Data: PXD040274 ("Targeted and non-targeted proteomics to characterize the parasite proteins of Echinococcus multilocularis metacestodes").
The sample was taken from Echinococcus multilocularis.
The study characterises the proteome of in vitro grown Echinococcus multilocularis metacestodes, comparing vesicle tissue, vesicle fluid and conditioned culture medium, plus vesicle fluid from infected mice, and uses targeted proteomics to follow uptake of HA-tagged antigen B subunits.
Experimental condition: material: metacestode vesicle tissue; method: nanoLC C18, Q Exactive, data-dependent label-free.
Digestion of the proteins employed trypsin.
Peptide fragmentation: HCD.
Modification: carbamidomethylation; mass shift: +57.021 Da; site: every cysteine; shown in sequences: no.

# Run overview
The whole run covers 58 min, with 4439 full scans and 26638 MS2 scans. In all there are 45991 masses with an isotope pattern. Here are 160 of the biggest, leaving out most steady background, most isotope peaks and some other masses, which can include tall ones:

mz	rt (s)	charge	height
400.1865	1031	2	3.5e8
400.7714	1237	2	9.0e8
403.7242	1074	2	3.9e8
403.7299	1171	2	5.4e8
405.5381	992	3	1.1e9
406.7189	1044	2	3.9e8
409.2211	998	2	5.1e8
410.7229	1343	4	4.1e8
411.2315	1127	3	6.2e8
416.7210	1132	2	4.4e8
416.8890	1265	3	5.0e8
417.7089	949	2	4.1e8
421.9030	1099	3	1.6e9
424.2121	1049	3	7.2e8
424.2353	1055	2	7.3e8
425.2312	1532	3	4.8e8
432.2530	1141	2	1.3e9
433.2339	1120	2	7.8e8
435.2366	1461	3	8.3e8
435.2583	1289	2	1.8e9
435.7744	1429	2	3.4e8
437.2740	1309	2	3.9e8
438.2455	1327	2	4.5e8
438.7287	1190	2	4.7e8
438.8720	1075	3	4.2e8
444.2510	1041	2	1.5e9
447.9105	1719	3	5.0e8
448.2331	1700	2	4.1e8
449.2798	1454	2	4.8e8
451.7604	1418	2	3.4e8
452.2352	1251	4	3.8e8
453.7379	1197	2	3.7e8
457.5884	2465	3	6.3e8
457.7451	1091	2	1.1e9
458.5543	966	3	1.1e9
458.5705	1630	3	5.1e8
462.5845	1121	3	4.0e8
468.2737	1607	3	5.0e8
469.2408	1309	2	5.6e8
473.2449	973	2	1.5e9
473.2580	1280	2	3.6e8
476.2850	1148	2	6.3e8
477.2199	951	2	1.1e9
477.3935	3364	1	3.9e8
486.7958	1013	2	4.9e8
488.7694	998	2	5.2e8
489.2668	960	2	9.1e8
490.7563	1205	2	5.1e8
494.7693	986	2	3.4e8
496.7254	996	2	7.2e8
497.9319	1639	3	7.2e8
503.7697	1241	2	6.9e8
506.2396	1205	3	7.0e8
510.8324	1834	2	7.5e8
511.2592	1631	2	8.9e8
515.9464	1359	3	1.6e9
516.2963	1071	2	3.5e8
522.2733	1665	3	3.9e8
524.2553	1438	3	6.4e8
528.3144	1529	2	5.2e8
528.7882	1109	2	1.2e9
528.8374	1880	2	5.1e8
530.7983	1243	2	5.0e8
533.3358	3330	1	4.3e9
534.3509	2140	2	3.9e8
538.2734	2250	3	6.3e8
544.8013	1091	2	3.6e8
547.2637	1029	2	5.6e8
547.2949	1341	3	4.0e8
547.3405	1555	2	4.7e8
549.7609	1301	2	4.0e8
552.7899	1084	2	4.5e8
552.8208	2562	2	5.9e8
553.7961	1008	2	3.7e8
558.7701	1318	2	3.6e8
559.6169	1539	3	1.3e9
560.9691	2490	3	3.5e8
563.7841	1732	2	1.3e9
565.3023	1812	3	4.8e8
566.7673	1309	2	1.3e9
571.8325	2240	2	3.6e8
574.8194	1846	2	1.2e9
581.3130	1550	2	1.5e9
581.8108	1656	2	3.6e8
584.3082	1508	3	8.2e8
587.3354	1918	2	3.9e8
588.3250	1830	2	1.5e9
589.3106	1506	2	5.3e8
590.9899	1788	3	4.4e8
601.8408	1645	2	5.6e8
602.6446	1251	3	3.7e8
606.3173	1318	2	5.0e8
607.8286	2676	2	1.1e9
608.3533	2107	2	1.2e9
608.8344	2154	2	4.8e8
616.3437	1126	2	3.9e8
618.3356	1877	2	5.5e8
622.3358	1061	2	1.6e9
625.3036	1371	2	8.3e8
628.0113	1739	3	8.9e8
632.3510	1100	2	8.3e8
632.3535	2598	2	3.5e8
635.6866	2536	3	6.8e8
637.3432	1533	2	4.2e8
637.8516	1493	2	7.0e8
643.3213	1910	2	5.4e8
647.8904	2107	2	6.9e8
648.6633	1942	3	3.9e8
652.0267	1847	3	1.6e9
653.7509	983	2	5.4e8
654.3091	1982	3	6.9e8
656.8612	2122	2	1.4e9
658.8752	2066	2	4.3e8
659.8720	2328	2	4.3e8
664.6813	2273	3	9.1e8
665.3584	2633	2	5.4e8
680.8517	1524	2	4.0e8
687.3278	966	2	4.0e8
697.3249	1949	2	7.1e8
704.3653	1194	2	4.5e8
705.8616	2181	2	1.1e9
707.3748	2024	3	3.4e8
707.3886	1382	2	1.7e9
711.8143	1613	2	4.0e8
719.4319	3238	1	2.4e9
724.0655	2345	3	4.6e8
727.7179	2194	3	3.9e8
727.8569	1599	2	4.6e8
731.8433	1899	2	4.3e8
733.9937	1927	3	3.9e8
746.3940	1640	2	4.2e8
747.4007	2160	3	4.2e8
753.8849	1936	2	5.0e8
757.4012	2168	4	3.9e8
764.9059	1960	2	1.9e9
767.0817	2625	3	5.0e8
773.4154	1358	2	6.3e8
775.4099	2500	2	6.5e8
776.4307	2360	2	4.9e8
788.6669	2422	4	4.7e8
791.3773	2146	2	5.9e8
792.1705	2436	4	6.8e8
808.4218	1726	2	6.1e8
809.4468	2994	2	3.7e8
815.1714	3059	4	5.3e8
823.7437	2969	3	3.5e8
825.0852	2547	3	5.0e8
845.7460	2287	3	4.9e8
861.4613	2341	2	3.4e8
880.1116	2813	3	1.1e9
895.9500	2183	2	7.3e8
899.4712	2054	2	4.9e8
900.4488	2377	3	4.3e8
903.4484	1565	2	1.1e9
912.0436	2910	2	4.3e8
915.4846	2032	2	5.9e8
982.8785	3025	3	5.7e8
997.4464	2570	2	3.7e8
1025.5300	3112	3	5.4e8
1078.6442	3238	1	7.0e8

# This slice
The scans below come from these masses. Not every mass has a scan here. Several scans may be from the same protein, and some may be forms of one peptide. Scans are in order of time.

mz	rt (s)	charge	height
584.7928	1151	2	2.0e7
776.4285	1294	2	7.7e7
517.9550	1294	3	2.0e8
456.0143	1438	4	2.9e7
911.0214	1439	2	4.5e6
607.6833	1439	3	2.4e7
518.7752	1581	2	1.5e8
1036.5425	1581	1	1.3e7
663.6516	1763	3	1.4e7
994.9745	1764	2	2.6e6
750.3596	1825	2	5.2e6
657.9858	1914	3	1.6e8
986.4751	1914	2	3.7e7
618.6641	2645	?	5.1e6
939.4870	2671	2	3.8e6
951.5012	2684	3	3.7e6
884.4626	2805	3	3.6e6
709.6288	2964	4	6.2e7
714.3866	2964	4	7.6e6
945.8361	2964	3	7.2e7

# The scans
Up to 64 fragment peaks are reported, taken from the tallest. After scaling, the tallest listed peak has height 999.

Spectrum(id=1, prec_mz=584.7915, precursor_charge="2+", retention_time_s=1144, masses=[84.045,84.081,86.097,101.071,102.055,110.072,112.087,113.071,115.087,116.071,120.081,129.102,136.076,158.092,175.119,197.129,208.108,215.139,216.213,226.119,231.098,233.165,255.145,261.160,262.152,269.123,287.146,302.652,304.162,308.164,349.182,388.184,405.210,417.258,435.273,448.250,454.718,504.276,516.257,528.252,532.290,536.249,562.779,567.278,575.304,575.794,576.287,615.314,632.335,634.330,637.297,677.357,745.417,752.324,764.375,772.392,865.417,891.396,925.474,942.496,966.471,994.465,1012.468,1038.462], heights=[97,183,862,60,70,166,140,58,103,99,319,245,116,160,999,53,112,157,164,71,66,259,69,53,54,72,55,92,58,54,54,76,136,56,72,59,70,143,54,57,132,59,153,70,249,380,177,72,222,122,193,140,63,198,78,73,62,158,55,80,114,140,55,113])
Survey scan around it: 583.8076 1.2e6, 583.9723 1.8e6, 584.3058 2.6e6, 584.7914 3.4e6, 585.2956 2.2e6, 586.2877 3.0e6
Marked peaks: 175.119 y1 | 304.162 y2 | 405.210 y3 | 536.249 y4 | 637.297 y5 | 752.324 y6 | 454.718 y7(2+) | 528.252 y8(2+) | 261.160 b2 | 417.258 b3 | 532.290 b4 | 764.375 b6 | 865.417 b7 | 994.465 b8 | 158.092 y1-NH3 | 388.184 y3-NH3 | 891.396 y7-NH3 | 1038.462 y8-NH3 | 308.164 b5-H2O(2+) | 233.165 a2 | 966.471 a8 | 575.794 precursor-H2O(2+) | 576.287 precursor-NH3(2+) | 231.098 internal TE | 84.045 imm. E-H2O | 86.097 imm. L/I | 102.055 imm. E | 112.087 imm. R-NH3 | 120.081 imm. F
Sequences that fit:
- LFRDTMTER (99%)
Source protein: 2 amino 3 ketobutyrate coenzyme A ligase (EmuJ_000107200, A0A087VY86)

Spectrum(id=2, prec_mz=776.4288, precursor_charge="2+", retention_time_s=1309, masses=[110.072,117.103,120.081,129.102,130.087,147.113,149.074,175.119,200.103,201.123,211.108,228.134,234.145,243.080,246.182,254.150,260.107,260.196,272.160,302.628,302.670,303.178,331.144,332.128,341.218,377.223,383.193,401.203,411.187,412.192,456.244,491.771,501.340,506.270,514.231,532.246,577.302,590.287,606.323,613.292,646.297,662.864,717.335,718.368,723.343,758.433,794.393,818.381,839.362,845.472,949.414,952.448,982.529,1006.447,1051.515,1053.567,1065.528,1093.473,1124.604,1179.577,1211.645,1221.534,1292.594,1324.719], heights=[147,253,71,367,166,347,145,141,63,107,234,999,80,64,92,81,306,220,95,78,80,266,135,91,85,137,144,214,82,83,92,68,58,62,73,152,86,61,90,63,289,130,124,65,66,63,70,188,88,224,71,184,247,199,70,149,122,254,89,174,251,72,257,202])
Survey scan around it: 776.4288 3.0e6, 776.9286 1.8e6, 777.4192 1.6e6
Marked peaks: 147.113 y1 | 260.196 y2 | 501.340 y4 | 758.433 y6 | 845.472 y7 | 982.529 y8 | 491.771 y8(2+) | 1053.567 y9 | 1124.604 y10 | 1211.645 y11 | 606.323 y11(2+) | 1324.719 y12 | 662.864 y12(2+) | 228.134 b2 | 341.218 b3 | 1051.515 b10 | 1179.577 b11 | 590.287 b11(2+) | 129.102 y1-H2O | 130.087 y1-NH3 | 211.108 b2-NH3 | 201.123 internal IS | 254.150 internal ISA-H2O | 272.160 internal ISA | 110.072 imm. H
Sequences that fit:
- VQISAAHSQEQIIK (99%)
Source protein: 2 amino 3 ketobutyrate coenzyme A ligase (EmuJ_000107200, A0A087VY86)

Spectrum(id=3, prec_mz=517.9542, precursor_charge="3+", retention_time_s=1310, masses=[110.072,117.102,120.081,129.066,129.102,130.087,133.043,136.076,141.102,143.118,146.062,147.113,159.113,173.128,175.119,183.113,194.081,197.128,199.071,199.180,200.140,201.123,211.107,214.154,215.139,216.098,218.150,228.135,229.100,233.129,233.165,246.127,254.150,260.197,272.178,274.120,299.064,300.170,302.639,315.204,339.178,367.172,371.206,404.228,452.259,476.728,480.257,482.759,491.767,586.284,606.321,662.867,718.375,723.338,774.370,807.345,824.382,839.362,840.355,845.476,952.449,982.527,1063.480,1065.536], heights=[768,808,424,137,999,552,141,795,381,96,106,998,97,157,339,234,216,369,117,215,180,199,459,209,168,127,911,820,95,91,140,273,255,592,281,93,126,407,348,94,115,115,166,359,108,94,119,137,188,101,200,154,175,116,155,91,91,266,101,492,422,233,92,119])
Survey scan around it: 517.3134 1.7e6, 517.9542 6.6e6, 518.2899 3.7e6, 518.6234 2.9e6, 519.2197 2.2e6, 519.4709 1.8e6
Same neutral mass as scan 2, at another charge and at about the same time. Shared peaks include scan 2's b2, y1, y2, y7, y8, y8(2+), y11(2+) and y12(2+).
Marked peaks: 147.113 y1 | 260.197 y2 | 845.476 y7 | 982.527 y8 | 491.767 y8(2+) | 606.321 y11(2+) | 662.867 y12(2+) | 228.135 b2 | 129.102 y1-H2O | 130.087 y1-NH3 | 371.206 y6-NH3(2+) | 482.759 y8-H2O(2+) | 718.375 y13-NH3(2+) | 211.107 b2-NH3 | 200.140 a2 | 367.172 internal SAAH | 110.072 imm. H
Sequences that fit:
- VQISAAHSQEQIIK (90%)
Source protein: 2 amino 3 ketobutyrate coenzyme A ligase (EmuJ_000107200, A0A087VY86)

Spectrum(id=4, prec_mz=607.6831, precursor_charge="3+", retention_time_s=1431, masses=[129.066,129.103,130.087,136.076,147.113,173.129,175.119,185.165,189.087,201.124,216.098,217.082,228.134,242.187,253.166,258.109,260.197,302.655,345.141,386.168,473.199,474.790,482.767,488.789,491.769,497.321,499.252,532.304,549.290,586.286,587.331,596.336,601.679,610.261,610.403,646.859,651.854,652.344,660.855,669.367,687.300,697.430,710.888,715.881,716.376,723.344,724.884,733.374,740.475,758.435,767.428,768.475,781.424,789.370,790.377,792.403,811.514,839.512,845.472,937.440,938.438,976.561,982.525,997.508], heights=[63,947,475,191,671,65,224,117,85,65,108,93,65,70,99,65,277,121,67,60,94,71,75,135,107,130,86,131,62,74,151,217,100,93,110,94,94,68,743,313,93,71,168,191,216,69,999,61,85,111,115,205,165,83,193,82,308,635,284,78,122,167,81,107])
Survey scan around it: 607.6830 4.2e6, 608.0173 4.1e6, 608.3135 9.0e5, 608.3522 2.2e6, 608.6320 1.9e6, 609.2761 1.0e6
Relative to scan 2, the neutral mass is about 269.18 Da heavier. The peaks in common include that scan's y1, y2, y6, y7, y8 and y8(2+). Shifted by that mass, divided by the ion's charge: scan 2's b2 to 497.321 (b4 here), b3 to 610.403 (b5 here), b11(2+) to 724.884 (b13(2+) here).
Marked peaks: 147.113 y1 | 260.197 y2 | 758.435 y6 | 845.472 y7 | 982.525 y8 | 491.769 y8(2+) | 497.321 b4 | 610.403 b5 | 697.430 b6 | 768.475 b7 | 839.512 b8 | 976.561 b9 | 488.789 b9(2+) | 532.304 b10(2+) | 596.336 b11(2+) | 660.855 b12(2+) | 724.884 b13(2+) | 781.424 b14(2+) | 129.103 y1-H2O | 130.087 y1-NH3 | 242.187 y2-H2O | 482.767 y8-H2O(2+) | 767.428 y14-H2O(2+) | 253.166 b2-NH3 | 587.331 b11-H2O(2+) | 651.854 b12-H2O(2+) | 652.344 b12-NH3(2+) | 715.881 b13-H2O(2+) | 716.376 b13-NH3(2+) | 740.475 a7 | 811.514 a8 | 601.679 precursor-H2O(3+) | 173.129 internal IS-CO | 201.124 internal IS | 216.098 internal SQ | 228.134 internal VQ | 258.109 internal QE | 345.141 internal SQE | 386.168 internal QEQ | 473.199 internal SQEQ | 499.252 internal QEQI
Sequences that fit:
- IRVQISAAHSQEQIIK (99%)
Source protein: 2 amino 3 ketobutyrate coenzyme A ligase (EmuJ_000107200, A0A087VY86)

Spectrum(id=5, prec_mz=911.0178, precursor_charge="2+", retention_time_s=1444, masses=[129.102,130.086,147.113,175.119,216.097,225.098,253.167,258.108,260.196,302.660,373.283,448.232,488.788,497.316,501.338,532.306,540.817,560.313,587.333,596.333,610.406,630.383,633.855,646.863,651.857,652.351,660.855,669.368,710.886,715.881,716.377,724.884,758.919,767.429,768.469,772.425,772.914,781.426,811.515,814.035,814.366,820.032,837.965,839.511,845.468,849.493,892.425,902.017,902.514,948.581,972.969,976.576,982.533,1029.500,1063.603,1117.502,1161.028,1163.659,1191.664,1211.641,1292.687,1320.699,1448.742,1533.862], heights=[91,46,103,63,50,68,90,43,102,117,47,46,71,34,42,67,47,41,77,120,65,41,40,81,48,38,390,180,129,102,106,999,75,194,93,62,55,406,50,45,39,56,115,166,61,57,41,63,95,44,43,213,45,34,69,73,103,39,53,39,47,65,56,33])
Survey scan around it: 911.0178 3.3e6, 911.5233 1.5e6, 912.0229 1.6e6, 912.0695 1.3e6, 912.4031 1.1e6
The same neutral mass as scan 4, in a different charge state and at about the same time. Recurring here: scan 4's b11(2+), b12(2+), b13(2+), b14(2+), y1, y2, y7 and y8.
Marked peaks: 147.113 y1 | 260.196 y2 | 373.283 y3 | 501.338 y4 | 630.383 y5 | 845.468 y7 | 982.533 y8 | 1211.641 y11 | 497.316 b4 | 610.406 b5 | 768.469 b7 | 839.511 b8 | 976.576 b9 | 488.788 b9(2+) | 1063.603 b10 | 532.306 b10(2+) | 1191.664 b11 | 596.333 b11(2+) | 1320.699 b12 | 660.855 b12(2+) | 1448.742 b13 | 724.884 b13(2+) | 781.426 b14(2+) | 837.965 b15(2+) | 129.102 y1-H2O | 130.086 y1-NH3 | 1533.862 y14-H2O | 767.429 y14-H2O(2+) | 253.167 b2-NH3 | 587.333 b11-H2O(2+) | 651.857 b12-H2O(2+) | 652.351 b12-NH3(2+) | 715.881 b13-H2O(2+) | 716.377 b13-NH3(2+) | 772.425 b14-H2O(2+) | 772.914 b14-NH3(2+) | 811.515 a8 | 1163.659 a11 | 902.017 precursor-H2O(2+) | 902.514 precursor-NH3(2+) | 216.097 internal SQ | 225.098 internal HS | 258.108 internal QE
Sequences that fit:
- IRVQISAAHSQEQIIK (99%)
Source protein: 2 amino 3 ketobutyrate coenzyme A ligase (EmuJ_000107200, A0A087VY86)

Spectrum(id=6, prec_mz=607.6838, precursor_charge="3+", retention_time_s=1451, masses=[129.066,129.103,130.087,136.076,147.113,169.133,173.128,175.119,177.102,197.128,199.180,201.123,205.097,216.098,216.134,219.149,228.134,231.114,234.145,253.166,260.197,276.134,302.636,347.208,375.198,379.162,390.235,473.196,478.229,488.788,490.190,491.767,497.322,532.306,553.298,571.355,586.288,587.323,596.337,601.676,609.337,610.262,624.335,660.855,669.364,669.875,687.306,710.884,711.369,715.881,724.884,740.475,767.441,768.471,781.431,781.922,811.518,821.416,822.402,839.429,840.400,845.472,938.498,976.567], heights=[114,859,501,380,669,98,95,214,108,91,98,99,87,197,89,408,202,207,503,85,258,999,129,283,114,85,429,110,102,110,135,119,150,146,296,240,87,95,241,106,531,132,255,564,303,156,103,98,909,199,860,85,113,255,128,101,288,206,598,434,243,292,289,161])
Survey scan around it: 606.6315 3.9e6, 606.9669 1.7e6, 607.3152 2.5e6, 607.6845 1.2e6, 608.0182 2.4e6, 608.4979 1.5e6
Same precursor as scan 4 and at about the same time. Recurring here: that scan's b11(2+), b12(2+), b13(2+), b14(2+), y1, y2, y7 and y8(2+).
Marked peaks: 147.113 y1 | 260.197 y2 | 845.472 y7 | 491.767 y8(2+) | 497.322 b4 | 768.471 b7 | 976.567 b9 | 488.788 b9(2+) | 532.306 b10(2+) | 596.337 b11(2+) | 660.855 b12(2+) | 724.884 b13(2+) | 781.431 b14(2+) | 129.103 y1-H2O | 130.087 y1-NH3 | 253.166 b2-NH3 | 587.323 b11-H2O(2+) | 715.881 b13-H2O(2+) | 740.475 a7 | 601.676 precursor-H2O(3+) | 473.196 internal SQEQ
Sequences that fit:
- IRVQISAAHSQEQIIK (99%)
Source protein: 2 amino 3 ketobutyrate coenzyme A ligase (EmuJ_000107200, A0A087VY86)

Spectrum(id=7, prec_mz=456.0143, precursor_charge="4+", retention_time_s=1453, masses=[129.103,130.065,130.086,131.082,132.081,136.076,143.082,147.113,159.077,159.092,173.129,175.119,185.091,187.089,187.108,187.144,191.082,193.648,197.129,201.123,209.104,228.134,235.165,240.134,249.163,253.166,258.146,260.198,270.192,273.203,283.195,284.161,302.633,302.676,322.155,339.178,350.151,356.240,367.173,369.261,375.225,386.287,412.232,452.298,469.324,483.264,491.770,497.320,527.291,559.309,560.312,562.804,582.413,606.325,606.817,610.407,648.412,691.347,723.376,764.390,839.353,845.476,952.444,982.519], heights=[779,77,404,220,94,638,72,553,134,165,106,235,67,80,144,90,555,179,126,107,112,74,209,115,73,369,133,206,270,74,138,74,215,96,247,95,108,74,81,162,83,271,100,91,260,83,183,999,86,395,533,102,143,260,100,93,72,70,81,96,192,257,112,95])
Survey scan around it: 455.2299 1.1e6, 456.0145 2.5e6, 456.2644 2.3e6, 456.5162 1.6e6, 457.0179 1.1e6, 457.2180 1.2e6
Same neutral mass as scan 4, at another charge and at about the same time. Shared peaks include that scan's b4, b5, y1, y2, y7 and y8(2+).
Marked peaks: 147.113 y1 | 260.198 y2 | 187.144 y3(2+) | 845.476 y7 | 491.770 y8(2+) | 527.291 y9(2+) | 562.804 y10(2+) | 606.325 y11(2+) | 270.192 b2 | 369.261 b3 | 497.320 b4 | 249.163 b4(2+) | 610.407 b5 | 129.103 y1-H2O | 130.086 y1-NH3 | 253.166 b2-NH3 | 469.324 a4 | 582.413 a5 | 367.173 internal SAAH
Sequences that fit:
- IRVQISAAHSQEQIIK (99%)
Source protein: 2 amino 3 ketobutyrate coenzyme A ligase (EmuJ_000107200, A0A087VY86)

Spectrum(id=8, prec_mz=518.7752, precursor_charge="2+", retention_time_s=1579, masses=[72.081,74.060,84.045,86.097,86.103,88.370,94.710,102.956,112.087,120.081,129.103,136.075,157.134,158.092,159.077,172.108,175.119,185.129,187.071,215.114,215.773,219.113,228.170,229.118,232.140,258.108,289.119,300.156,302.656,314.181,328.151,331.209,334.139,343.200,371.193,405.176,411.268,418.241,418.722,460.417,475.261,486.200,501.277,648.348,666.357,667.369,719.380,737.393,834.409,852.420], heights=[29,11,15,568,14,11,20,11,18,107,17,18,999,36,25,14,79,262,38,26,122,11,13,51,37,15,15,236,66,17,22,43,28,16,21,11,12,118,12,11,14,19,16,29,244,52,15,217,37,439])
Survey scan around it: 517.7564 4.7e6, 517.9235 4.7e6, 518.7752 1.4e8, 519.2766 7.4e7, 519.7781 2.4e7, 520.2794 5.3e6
Marked peaks: 175.119 y1 | 232.140 y2 | 331.209 y3 | 418.241 y4 | 666.357 y6 | 737.393 y7 | 852.420 y8 | 185.129 b2 | 300.156 b3 | 371.193 b4 | 158.092 y1-NH3 | 215.114 y2-NH3 | 314.181 y3-NH3 | 501.277 y5-H2O | 648.348 y6-H2O | 719.380 y7-H2O | 834.409 y8-H2O | 157.134 a2 | 343.200 a4 | 159.077 internal DA-CO | 187.071 internal DA | 219.113 internal AF | 229.118 internal ID | 334.139 internal DAF | 72.081 imm. V | 74.060 imm. T | 86.097 imm. L/I | 112.087 imm. R-NH3 | 120.081 imm. F
Sequences that fit:
- AIDAFTSVGR (99%)
Source protein: 2 amino 3 ketobutyrate coenzyme A ligase (EmuJ_000107200, A0A087VY86)

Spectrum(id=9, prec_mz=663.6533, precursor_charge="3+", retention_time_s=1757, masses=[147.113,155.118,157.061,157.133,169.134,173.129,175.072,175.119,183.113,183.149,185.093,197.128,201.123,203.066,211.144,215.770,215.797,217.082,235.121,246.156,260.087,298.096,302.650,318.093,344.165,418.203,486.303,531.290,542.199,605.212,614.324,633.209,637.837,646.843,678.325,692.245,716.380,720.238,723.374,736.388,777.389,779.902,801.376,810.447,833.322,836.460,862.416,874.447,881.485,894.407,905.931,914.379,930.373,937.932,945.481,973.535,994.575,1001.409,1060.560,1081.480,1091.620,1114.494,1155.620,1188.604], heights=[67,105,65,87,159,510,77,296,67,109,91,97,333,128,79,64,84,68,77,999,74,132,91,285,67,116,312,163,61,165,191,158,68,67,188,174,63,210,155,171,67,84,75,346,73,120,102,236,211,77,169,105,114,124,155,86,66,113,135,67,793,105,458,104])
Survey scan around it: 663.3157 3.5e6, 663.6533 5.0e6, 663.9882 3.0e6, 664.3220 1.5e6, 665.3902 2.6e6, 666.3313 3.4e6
Marked peaks: 175.119 y1 | 246.156 y2 | 418.203 y4 | 531.290 y5 | 678.325 y6 | 777.389 y7 | 874.447 y8 | 945.481 y9 | 1155.620 y11 | 646.843 y12(2+) | 894.407 y16(2+) | 937.932 y17(2+) | 201.123 b2 | 833.322 b7 | 930.373 b8 | 1114.494 b10 | 614.324 y6-CH4SO | 810.447 y8-CH4SO | 881.485 y9-CH4SO | 1091.620 y11-CH4SO | 637.837 y12-H2O(2+) | 862.416 y16-CH4SO(2+) | 905.931 y17-CH4SO(2+) | 183.113 b2-H2O | 173.129 a2 | 169.134 internal PV-CO | 183.149 internal PI-CO | 197.128 internal PV | 211.144 internal PI | 235.121 internal HP | 260.087 internal SGD | 298.096 internal CH | 344.165 internal PVM[Oxidation]
Sequences that fit:
- LSGDYCHPIAPVM[Oxidation]LGDAR with an M+1 precursor (99%)
Source protein: 2 amino 3 ketobutyrate coenzyme A ligase (EmuJ_000107200, A0A087VY86)

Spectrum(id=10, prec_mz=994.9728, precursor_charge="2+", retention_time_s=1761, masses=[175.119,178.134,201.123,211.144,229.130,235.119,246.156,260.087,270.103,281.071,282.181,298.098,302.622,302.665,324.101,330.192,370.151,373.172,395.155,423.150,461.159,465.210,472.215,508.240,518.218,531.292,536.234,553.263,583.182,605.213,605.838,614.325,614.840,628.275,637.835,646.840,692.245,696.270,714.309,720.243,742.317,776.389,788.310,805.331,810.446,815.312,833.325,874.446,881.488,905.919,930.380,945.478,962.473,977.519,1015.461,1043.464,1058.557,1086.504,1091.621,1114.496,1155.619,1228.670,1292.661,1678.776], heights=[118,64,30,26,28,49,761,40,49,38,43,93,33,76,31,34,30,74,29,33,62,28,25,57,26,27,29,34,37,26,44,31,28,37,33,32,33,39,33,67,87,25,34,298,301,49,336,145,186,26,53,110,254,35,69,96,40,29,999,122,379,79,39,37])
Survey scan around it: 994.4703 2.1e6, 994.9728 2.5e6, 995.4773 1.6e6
Marked peaks: 175.119 y1 | 246.156 y2 | 531.292 y5 | 874.446 y8 | 945.478 y9 | 1058.557 y10 | 1155.619 y11 | 646.840 y12(2+) | 201.123 b2 | 373.172 b4 | 536.234 b5 | 696.270 b6 | 833.325 b7 | 930.380 b8 | 1043.464 b9 | 1114.496 b10 | 229.130 y2-NH3 | 614.325 y6-CH4SO | 810.446 y8-CH4SO | 881.488 y9-CH4SO | 1091.621 y11-CH4SO | 614.840 y12-CH4SO(2+) | 637.835 y12-H2O(2+) | 815.312 b7-H2O | 508.240 a5 | 805.331 a7 | 1015.461 a9 | 1086.504 a10 | 962.473 precursor-CH4SO(2+) | 211.144 internal PI | 235.119 internal HP | 260.087 internal SGD | 270.103 internal CH-CO | 282.181 internal PIA | 298.098 internal CH | 324.101 internal YC | 423.150 internal SGDY | 461.159 internal YCH
Sequences that fit:
- LSGDYCHPIAPVM[Oxidation]LGDAR with an M+1 precursor (99%)
Source protein: 2 amino 3 ketobutyrate coenzyme A ligase (EmuJ_000107200, A0A087VY86)

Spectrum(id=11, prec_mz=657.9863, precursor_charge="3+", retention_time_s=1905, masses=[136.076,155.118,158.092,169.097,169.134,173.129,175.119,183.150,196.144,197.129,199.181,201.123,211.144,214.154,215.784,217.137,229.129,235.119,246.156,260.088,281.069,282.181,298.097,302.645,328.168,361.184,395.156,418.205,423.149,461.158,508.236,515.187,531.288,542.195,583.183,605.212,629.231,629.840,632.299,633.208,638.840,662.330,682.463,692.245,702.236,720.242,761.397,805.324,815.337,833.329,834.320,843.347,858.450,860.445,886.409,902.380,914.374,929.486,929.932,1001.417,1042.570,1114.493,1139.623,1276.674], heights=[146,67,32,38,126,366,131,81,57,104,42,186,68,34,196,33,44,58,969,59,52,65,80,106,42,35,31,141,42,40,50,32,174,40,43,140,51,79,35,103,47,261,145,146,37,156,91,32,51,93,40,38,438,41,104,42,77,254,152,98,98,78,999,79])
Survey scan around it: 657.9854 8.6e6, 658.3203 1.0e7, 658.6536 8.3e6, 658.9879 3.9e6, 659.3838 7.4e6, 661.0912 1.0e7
Marked peaks: 175.119 y1 | 246.156 y2 | 361.184 y3 | 418.205 y4 | 531.288 y5 | 662.330 y6 | 761.397 y7 | 858.450 y8 | 929.486 y9 | 1042.570 y10 | 1139.623 y11 | 1276.674 y12 | 638.840 y12(2+) | 886.409 y16(2+) | 929.932 y17(2+) | 201.123 b2 | 833.329 b7 | 1114.493 b10 | 158.092 y1-NH3 | 229.129 y2-NH3 | 629.840 y12-H2O(2+) | 173.129 a2 | 805.324 a7 | 169.097 internal AP | 169.134 internal PV-CO | 183.150 internal PI-CO | 197.129 internal PV | 211.144 internal PI | 235.119 internal HP | 260.088 internal SGD | 282.181 internal PIA | 298.097 internal CH | 328.168 internal PVM | 423.149 internal SGDY | 461.158 internal YCH | 508.236 internal CHPI | 136.076 imm. Y
Sequences that fit:
- LSGDYCHPIAPVMLGDAR (99%)
Source protein: 2 amino 3 ketobutyrate coenzyme A ligase (EmuJ_000107200, A0A087VY86)

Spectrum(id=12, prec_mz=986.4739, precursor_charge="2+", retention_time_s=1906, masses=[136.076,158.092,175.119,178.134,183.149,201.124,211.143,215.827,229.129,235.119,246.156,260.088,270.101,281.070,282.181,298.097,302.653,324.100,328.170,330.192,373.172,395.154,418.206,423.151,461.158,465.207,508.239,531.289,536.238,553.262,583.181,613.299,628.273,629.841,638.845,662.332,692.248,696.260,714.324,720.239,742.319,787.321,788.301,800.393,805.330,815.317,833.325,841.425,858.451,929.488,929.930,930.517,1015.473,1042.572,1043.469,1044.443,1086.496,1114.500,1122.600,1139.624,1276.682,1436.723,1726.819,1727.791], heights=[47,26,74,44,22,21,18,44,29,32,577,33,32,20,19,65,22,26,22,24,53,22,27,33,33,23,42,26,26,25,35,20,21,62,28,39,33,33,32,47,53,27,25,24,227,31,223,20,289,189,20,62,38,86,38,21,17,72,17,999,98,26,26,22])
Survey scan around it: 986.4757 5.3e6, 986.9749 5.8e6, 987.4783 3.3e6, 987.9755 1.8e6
Same neutral mass as scan 11, at another charge and at about the same time. The peaks in common include scan 11's y6, y8, y9, y10, y11, y12, y12(2+) and y17(2+).
Marked peaks: 175.119 y1 | 246.156 y2 | 418.206 y4 | 531.289 y5 | 662.332 y6 | 858.451 y8 | 929.488 y9 | 1042.572 y10 | 1139.624 y11 | 1276.682 y12 | 638.845 y12(2+) | 1436.723 y13 | 800.393 y14(2+) | 929.930 y17(2+) | 201.124 b2 | 373.172 b4 | 536.238 b5 | 696.260 b6 | 833.325 b7 | 1043.469 b9 | 1114.500 b10 | 158.092 y1-NH3 | 229.129 y2-NH3 | 841.425 y8-NH3 | 1122.600 y11-NH3 | 629.841 y12-H2O(2+) | 815.317 b7-H2O | 508.239 a5 | 805.330 a7 | 1015.473 a9 | 183.149 internal PI-CO | 211.143 internal PI | 235.119 internal HP | 260.088 internal SGD | 270.101 internal CH-CO | 282.181 internal PIA | 298.097 internal CH | 324.100 internal YC | 328.170 internal PVM | 423.151 internal SGDY | 461.158 internal YCH | 613.299 internal PVMLGD | 136.076 imm. Y
Sequences that fit:
- LSGDYCHPIAPVMLGDAR (99%)
Source protein: 2 amino 3 ketobutyrate coenzyme A ligase (EmuJ_000107200, A0A087VY86)

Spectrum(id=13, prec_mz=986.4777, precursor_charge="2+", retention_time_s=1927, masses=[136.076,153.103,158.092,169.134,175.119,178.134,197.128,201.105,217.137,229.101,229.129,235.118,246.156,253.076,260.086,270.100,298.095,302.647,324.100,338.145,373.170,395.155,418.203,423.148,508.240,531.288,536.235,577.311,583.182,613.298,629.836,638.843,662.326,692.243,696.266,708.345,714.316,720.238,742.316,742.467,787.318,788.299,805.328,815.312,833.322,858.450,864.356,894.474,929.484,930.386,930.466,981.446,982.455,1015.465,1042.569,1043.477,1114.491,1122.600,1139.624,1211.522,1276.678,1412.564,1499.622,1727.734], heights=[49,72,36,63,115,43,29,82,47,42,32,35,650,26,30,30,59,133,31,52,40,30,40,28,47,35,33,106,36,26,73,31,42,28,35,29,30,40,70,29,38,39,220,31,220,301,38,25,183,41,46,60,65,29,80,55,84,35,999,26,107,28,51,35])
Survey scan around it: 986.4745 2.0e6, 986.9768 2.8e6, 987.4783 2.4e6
The same neutral mass as scan 11, in a different charge state and at about the same time. Recurring here: that scan's y5, y6, y8, y9, y10, y11, y12 and y12(2+).
Marked peaks: 175.119 y1 | 246.156 y2 | 418.203 y4 | 531.288 y5 | 662.326 y6 | 858.450 y8 | 929.484 y9 | 1042.569 y10 | 1139.624 y11 | 1276.678 y12 | 638.843 y12(2+) | 373.170 b4 | 536.235 b5 | 696.266 b6 | 833.322 b7 | 930.386 b8 | 1114.491 b10 | 158.092 y1-NH3 | 229.129 y2-NH3 | 1122.600 y11-NH3 | 629.836 y12-H2O(2+) | 815.312 b7-H2O | 508.240 a5 | 805.328 a7 | 169.134 internal PV-CO | 197.128 internal PV | 235.118 internal HP | 260.086 internal SGD | 270.100 internal CH-CO | 298.095 internal CH | 324.100 internal YC | 423.148 internal SGDY | 613.298 internal PVMLGD | 136.076 imm. Y
Sequences that fit:
- LSGDYCHPIAPVMLGDAR (99%)
Source protein: 2 amino 3 ketobutyrate coenzyme A ligase (EmuJ_000107200, A0A087VY86)

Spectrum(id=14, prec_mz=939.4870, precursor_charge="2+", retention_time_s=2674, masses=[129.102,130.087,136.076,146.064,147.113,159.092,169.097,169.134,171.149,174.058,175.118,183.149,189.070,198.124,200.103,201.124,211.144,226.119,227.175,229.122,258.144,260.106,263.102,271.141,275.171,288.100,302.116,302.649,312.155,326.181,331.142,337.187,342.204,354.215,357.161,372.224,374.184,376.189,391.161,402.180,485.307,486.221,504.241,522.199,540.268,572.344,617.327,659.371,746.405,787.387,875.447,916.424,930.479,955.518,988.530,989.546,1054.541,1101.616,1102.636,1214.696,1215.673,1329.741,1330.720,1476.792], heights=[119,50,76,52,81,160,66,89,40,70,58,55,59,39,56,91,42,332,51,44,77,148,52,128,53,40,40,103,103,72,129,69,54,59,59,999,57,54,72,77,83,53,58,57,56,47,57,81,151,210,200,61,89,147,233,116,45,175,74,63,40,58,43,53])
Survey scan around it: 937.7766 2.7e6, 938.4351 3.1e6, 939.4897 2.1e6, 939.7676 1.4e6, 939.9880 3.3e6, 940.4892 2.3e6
Marked peaks: 147.113 y1 | 275.171 y2 | 372.224 y3 | 485.307 y4 | 572.344 y5 | 659.371 y6 | 746.405 y7 | 875.447 y8 | 988.530 y9 | 1101.616 y10 | 1214.696 y11 | 1476.792 y13 | 331.142 b4 | 402.180 b5 | 129.102 y1-H2O | 130.087 y1-NH3 | 258.144 y2-NH3 | 354.215 y3-H2O | 374.184 a5 | 930.479 precursor-H2O(2+) | 183.149 internal LP-CO | 189.070 internal MG | 198.124 internal PQ-CO | 201.124 internal SL | 211.144 internal LP | 226.119 internal PQ | 227.175 internal LL | 260.106 internal AMG | 263.102 internal FD | 342.204 internal DLL | 376.189 internal FDL | 391.161 internal GAFD
Sequences that fit:
- AAMGAFDLLIESSSLPQK (99%)
Source protein: 2 amino 3 ketobutyrate coenzyme A ligase (EmuJ_000107200, A0A087VY86)

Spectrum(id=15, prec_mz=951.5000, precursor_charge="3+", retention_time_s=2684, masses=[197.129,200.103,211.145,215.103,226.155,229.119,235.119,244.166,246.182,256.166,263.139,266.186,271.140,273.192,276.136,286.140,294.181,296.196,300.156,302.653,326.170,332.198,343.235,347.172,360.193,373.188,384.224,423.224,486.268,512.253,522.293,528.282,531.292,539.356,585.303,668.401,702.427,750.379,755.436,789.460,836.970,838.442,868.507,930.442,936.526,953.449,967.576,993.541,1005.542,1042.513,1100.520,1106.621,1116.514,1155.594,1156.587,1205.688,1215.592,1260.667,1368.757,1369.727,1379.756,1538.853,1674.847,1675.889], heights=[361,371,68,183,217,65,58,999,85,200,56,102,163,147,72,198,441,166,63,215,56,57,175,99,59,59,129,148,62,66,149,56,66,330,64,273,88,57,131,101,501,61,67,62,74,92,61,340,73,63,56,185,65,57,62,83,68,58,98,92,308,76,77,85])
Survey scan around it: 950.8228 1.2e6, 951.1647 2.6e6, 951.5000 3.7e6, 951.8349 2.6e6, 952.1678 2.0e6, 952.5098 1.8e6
Marked peaks: 244.166 y2 | 343.235 y3 | 539.356 y5 | 702.427 y6 | 789.460 y7 | 936.526 y8 | 993.541 y9 | 1106.621 y10 | 1205.688 y11 | 1368.757 y12 | 1538.853 y14 | 1675.889 y15 | 1369.727 y25(2+) | 256.166 b3 | 384.224 b4 | 531.292 b5 | 226.155 y2-H2O | 585.303 b6-NH3 | 271.140 internal AAQ | 296.196 internal PVV | 347.172 internal AQF | 360.193 internal YPV
Sequences that fit:
- LAAQFADAM[Oxidation]LQHGIYVIGFSYPVVPK with an M+1 precursor (98%)
Source protein: 2 amino 3 ketobutyrate coenzyme A ligase (EmuJ_000107200, A0A087VY86)

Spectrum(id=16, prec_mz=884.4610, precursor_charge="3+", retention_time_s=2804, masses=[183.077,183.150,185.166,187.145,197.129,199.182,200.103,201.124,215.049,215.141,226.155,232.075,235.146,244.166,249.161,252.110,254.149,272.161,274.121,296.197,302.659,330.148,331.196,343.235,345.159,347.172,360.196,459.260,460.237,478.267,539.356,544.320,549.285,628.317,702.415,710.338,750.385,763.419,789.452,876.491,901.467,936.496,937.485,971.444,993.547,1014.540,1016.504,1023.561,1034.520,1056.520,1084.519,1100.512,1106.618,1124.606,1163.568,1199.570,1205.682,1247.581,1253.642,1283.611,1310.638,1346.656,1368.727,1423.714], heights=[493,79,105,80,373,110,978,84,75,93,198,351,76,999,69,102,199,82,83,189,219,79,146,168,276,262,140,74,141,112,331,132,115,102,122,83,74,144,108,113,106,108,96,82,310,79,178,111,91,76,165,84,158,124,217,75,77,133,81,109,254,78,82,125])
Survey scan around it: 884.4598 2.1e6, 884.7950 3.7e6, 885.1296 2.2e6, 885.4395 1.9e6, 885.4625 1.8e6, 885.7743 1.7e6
Marked peaks: 244.166 y2 | 343.235 y3 | 539.356 y5 | 702.415 y6 | 789.452 y7 | 993.547 y9 | 1106.618 y10 | 1205.682 y11 | 200.103 b2 | 347.172 b3 | 1283.611 b12 | 226.155 y2-H2O | 183.077 b2-NH3 | 330.148 b3-NH3 | 296.197 internal PVV | 459.260 internal YPVV
Sequences that fit:
- AQFADAMLQHGIYVIGFSYPVVPK (90%)
Source protein: 2 amino 3 ketobutyrate coenzyme A ligase (EmuJ_000107200, A0A087VY86)

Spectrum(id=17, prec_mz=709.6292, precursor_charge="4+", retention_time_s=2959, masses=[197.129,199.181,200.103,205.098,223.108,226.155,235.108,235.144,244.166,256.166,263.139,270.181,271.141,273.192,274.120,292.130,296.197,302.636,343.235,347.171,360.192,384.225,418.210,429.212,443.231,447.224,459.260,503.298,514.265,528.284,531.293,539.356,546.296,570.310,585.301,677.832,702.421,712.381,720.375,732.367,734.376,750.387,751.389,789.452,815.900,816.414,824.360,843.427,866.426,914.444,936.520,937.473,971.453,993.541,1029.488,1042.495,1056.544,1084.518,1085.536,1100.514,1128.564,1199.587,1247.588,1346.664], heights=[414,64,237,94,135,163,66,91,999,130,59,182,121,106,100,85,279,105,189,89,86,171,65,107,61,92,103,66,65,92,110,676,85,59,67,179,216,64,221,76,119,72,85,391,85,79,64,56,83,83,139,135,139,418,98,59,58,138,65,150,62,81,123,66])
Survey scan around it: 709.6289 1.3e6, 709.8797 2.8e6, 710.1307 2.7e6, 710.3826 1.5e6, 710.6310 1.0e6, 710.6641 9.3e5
Relative to scan 16, the neutral mass is about 184.13 Da heavier. Shared peaks include that scan's y2, y3, y5, y6, y7 and y9. Moved by the same mass: scan 16's b2 to 384.225 (b4 here), b3 to 531.293 (b5 here).
Marked peaks: 244.166 y2 | 343.235 y3 | 539.356 y5 | 270.181 y5(2+) | 702.421 y6 | 789.452 y7 | 936.520 y8 | 993.541 y9 | 256.166 b3 | 384.225 b4 | 531.293 b5 | 677.832 b13(2+) | 734.376 b14(2+) | 815.900 b15(2+) | 226.155 y2-H2O | 514.265 b5-NH3 | 585.301 b6-NH3 | 503.298 a5 | 197.129 internal PV | 200.103 internal AQ | 205.098 internal GF | 235.108 internal FS | 235.144 internal YV-CO | 263.139 internal YV | 271.141 internal AAQ | 274.120 internal GFS-H2O | 292.130 internal GFS | 296.197 internal PVV | 347.171 internal AQF | 360.192 internal YPV | 418.210 internal AAQF | 447.224 internal SYPV | 459.260 internal YPVV
Sequences that fit:
- LAAQFADAMLQHGIYVIGFSYPVVPK (99%)
Source protein: 2 amino 3 ketobutyrate coenzyme A ligase (EmuJ_000107200, A0A087VY86)

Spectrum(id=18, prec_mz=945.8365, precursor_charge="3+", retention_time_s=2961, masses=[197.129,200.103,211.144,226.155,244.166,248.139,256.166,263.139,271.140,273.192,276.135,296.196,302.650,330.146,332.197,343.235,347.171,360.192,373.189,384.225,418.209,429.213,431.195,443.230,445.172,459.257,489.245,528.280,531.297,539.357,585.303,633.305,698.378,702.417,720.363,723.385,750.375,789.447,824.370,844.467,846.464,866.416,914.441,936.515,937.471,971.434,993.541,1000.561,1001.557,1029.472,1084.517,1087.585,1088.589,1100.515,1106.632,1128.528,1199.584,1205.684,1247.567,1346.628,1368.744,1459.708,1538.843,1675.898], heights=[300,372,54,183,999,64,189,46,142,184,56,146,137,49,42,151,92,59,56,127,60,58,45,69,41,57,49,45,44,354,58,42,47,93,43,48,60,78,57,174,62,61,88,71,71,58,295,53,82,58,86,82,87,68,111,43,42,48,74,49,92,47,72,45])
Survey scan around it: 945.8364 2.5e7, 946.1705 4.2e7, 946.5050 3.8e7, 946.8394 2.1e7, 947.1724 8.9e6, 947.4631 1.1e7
Same neutral mass as scan 17, at another charge and at about the same time. Shared peaks include scan 17's b5, y2, y3, y5, y6, y7, y8 and y9.
Marked peaks: 244.166 y2 | 343.235 y3 | 539.357 y5 | 702.417 y6 | 789.447 y7 | 936.515 y8 | 993.541 y9 | 1106.632 y10 | 1205.684 y11 | 1368.744 y12 | 1538.843 y14 | 1675.898 y15 | 256.166 b3 | 384.225 b4 | 531.297 b5 | 226.155 y2-H2O | 585.303 b6-NH3 | 197.129 internal PV | 200.103 internal AQ | 248.139 internal QF-CO | 263.139 internal YV | 271.140 internal AAQ | 276.135 internal QF | 296.196 internal PVV | 347.171 internal AQF | 360.192 internal YPV | 373.189 internal MLQ | 418.209 internal AAQF | 431.195 internal DAML | 459.257 internal YPVV
Sequences that fit:
- LAAQFADAMLQHGIYVIGFSYPVVPK (99%)
Source protein: 2 amino 3 ketobutyrate coenzyme A ligase (EmuJ_000107200, A0A087VY86)

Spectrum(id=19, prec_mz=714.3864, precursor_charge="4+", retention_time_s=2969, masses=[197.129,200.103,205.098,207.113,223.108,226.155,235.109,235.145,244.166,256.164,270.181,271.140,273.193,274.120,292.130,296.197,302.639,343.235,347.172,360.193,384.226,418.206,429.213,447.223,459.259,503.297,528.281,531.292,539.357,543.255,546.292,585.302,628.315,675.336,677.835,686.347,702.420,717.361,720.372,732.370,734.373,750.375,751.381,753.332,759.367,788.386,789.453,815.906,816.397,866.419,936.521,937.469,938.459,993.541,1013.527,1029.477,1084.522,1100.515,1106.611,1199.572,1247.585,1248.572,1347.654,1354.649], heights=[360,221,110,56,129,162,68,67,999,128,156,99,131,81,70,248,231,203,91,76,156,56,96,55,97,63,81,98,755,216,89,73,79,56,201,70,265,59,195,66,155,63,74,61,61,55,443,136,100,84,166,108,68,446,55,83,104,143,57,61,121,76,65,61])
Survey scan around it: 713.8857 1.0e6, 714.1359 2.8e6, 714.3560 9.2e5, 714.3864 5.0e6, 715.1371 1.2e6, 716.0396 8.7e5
Marked peaks: 244.166 y2 | 343.235 y3 | 539.357 y5 | 270.181 y5(2+) | 702.420 y6 | 789.453 y7 | 936.521 y8 | 993.541 y9 | 256.164 b3 | 384.226 b4 | 531.292 b5 | 717.361 b7 | 788.386 b8 | 226.155 y2-H2O | 585.302 b6-NH3 | 503.297 a5 | 197.129 internal PV | 200.103 internal AQ | 205.098 internal GF | 207.113 internal FS-CO | 235.109 internal FS | 271.140 internal AAQ | 274.120 internal GFS-H2O | 292.130 internal GFS | 296.197 internal PVV | 347.172 internal AQF | 360.193 internal YPV | 418.206 internal AAQF | 447.223 internal SYPV | 459.259 internal YPVV
Sequences that fit:
- LAAQFADAM[Oxidation]LQHGIYVIGFSYPVVPK with an M+3 precursor (90%)
Source protein: 2 amino 3 ketobutyrate coenzyme A ligase (EmuJ_000107200, A0A087VY86)

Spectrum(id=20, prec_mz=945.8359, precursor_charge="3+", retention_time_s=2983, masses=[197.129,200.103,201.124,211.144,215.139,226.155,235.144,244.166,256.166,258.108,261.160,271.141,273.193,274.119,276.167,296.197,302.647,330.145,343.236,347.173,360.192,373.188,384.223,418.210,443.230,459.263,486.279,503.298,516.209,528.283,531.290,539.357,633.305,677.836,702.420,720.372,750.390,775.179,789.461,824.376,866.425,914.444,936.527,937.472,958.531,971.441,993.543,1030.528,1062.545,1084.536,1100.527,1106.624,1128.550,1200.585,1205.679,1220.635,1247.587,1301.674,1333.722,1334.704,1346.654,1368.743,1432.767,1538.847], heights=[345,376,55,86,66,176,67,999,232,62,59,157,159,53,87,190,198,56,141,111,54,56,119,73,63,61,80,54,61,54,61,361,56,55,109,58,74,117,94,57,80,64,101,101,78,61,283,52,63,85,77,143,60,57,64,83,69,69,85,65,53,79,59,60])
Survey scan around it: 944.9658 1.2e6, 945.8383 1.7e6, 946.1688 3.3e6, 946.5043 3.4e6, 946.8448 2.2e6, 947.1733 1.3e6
The same precursor as scan 18 and at about the same time. Recurring here: scan 18's y6, y7, y8, y9, y10, y11, y12 and y14.
Marked peaks: 244.166 y2 | 343.236 y3 | 539.357 y5 | 702.420 y6 | 789.461 y7 | 936.527 y8 | 993.543 y9 | 1106.624 y10 | 1205.679 y11 | 1368.743 y12 | 1538.847 y14 | 256.166 b3 | 384.223 b4 | 531.290 b5 | 677.836 b13(2+) | 226.155 y2-H2O | 503.298 a5 | 258.108 internal ADA | 271.141 internal AAQ | 296.197 internal PVV | 347.173 internal AQF | 360.192 internal YPV | 373.188 internal MLQ | 418.210 internal AAQF | 459.263 internal YPVV
Sequences that fit:
- LAAQFADAMLQHGIYVIGFSYPVVPK (99%)
Source protein: 2 amino 3 ketobutyrate coenzyme A ligase (EmuJ_000107200, A0A087VY86)

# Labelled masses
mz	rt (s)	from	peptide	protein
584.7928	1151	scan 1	LFRDTMTER	2 amino 3 ketobutyrate coenzyme A ligase (A0A087VY86)
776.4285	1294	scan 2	VQISAAHSQEQIIK	2 amino 3 ketobutyrate coenzyme A ligase (A0A087VY86)
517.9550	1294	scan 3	VQISAAHSQEQIIK	2 amino 3 ketobutyrate coenzyme A ligase (A0A087VY86)
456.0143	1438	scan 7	IRVQISAAHSQEQIIK	2 amino 3 ketobutyrate coenzyme A ligase (A0A087VY86)
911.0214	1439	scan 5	IRVQISAAHSQEQIIK	2 amino 3 ketobutyrate coenzyme A ligase (A0A087VY86)
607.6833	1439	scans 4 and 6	IRVQISAAHSQEQIIK	2 amino 3 ketobutyrate coenzyme A ligase (A0A087VY86)
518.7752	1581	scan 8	AIDAFTSVGR	2 amino 3 ketobutyrate coenzyme A ligase (A0A087VY86)
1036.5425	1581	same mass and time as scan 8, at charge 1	AIDAFTSVGR	2 amino 3 ketobutyrate coenzyme A ligase (A0A087VY86)
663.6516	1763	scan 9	LSGDYCHPIAPVM[Oxidation]LGDAR with an M+1 precursor	2 amino 3 ketobutyrate coenzyme A ligase (A0A087VY86)
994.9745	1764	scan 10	LSGDYCHPIAPVM[Oxidation]LGDAR with an M+1 precursor	2 amino 3 ketobutyrate coenzyme A ligase (A0A087VY86)
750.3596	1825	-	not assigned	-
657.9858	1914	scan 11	LSGDYCHPIAPVMLGDAR	2 amino 3 ketobutyrate coenzyme A ligase (A0A087VY86)
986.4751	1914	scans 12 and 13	LSGDYCHPIAPVMLGDAR	2 amino 3 ketobutyrate coenzyme A ligase (A0A087VY86)
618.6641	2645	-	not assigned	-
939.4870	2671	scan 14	AAMGAFDLLIESSSLPQK	2 amino 3 ketobutyrate coenzyme A ligase (A0A087VY86)
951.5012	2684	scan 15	LAAQFADAM[Oxidation]LQHGIYVIGFSYPVVPK with an M+1 precursor	2 amino 3 ketobutyrate coenzyme A ligase (A0A087VY86)
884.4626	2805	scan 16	AQFADAMLQHGIYVIGFSYPVVPK	2 amino 3 ketobutyrate coenzyme A ligase (A0A087VY86)
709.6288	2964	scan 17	LAAQFADAMLQHGIYVIGFSYPVVPK	2 amino 3 ketobutyrate coenzyme A ligase (A0A087VY86)
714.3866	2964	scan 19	LAAQFADAM[Oxidation]LQHGIYVIGFSYPVVPK with an M+3 precursor	2 amino 3 ketobutyrate coenzyme A ligase (A0A087VY86)
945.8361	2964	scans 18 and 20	LAAQFADAMLQHGIYVIGFSYPVVPK	2 amino 3 ketobutyrate coenzyme A ligase (A0A087VY86)

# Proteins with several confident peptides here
- Scans 1, 2, 3, 4, 5, 6, 7, 8, 9, 10, 11, 12, 13, 14, 15, 16, 17, 18, 19 and 20: 8 peptides of 2 amino 3 ketobutyrate coenzyme A ligase (EmuJ_000107200, A0A087VY86). These scans cover residues 306-323, 330-338, 342-385 and 390-415 of its 421 residues.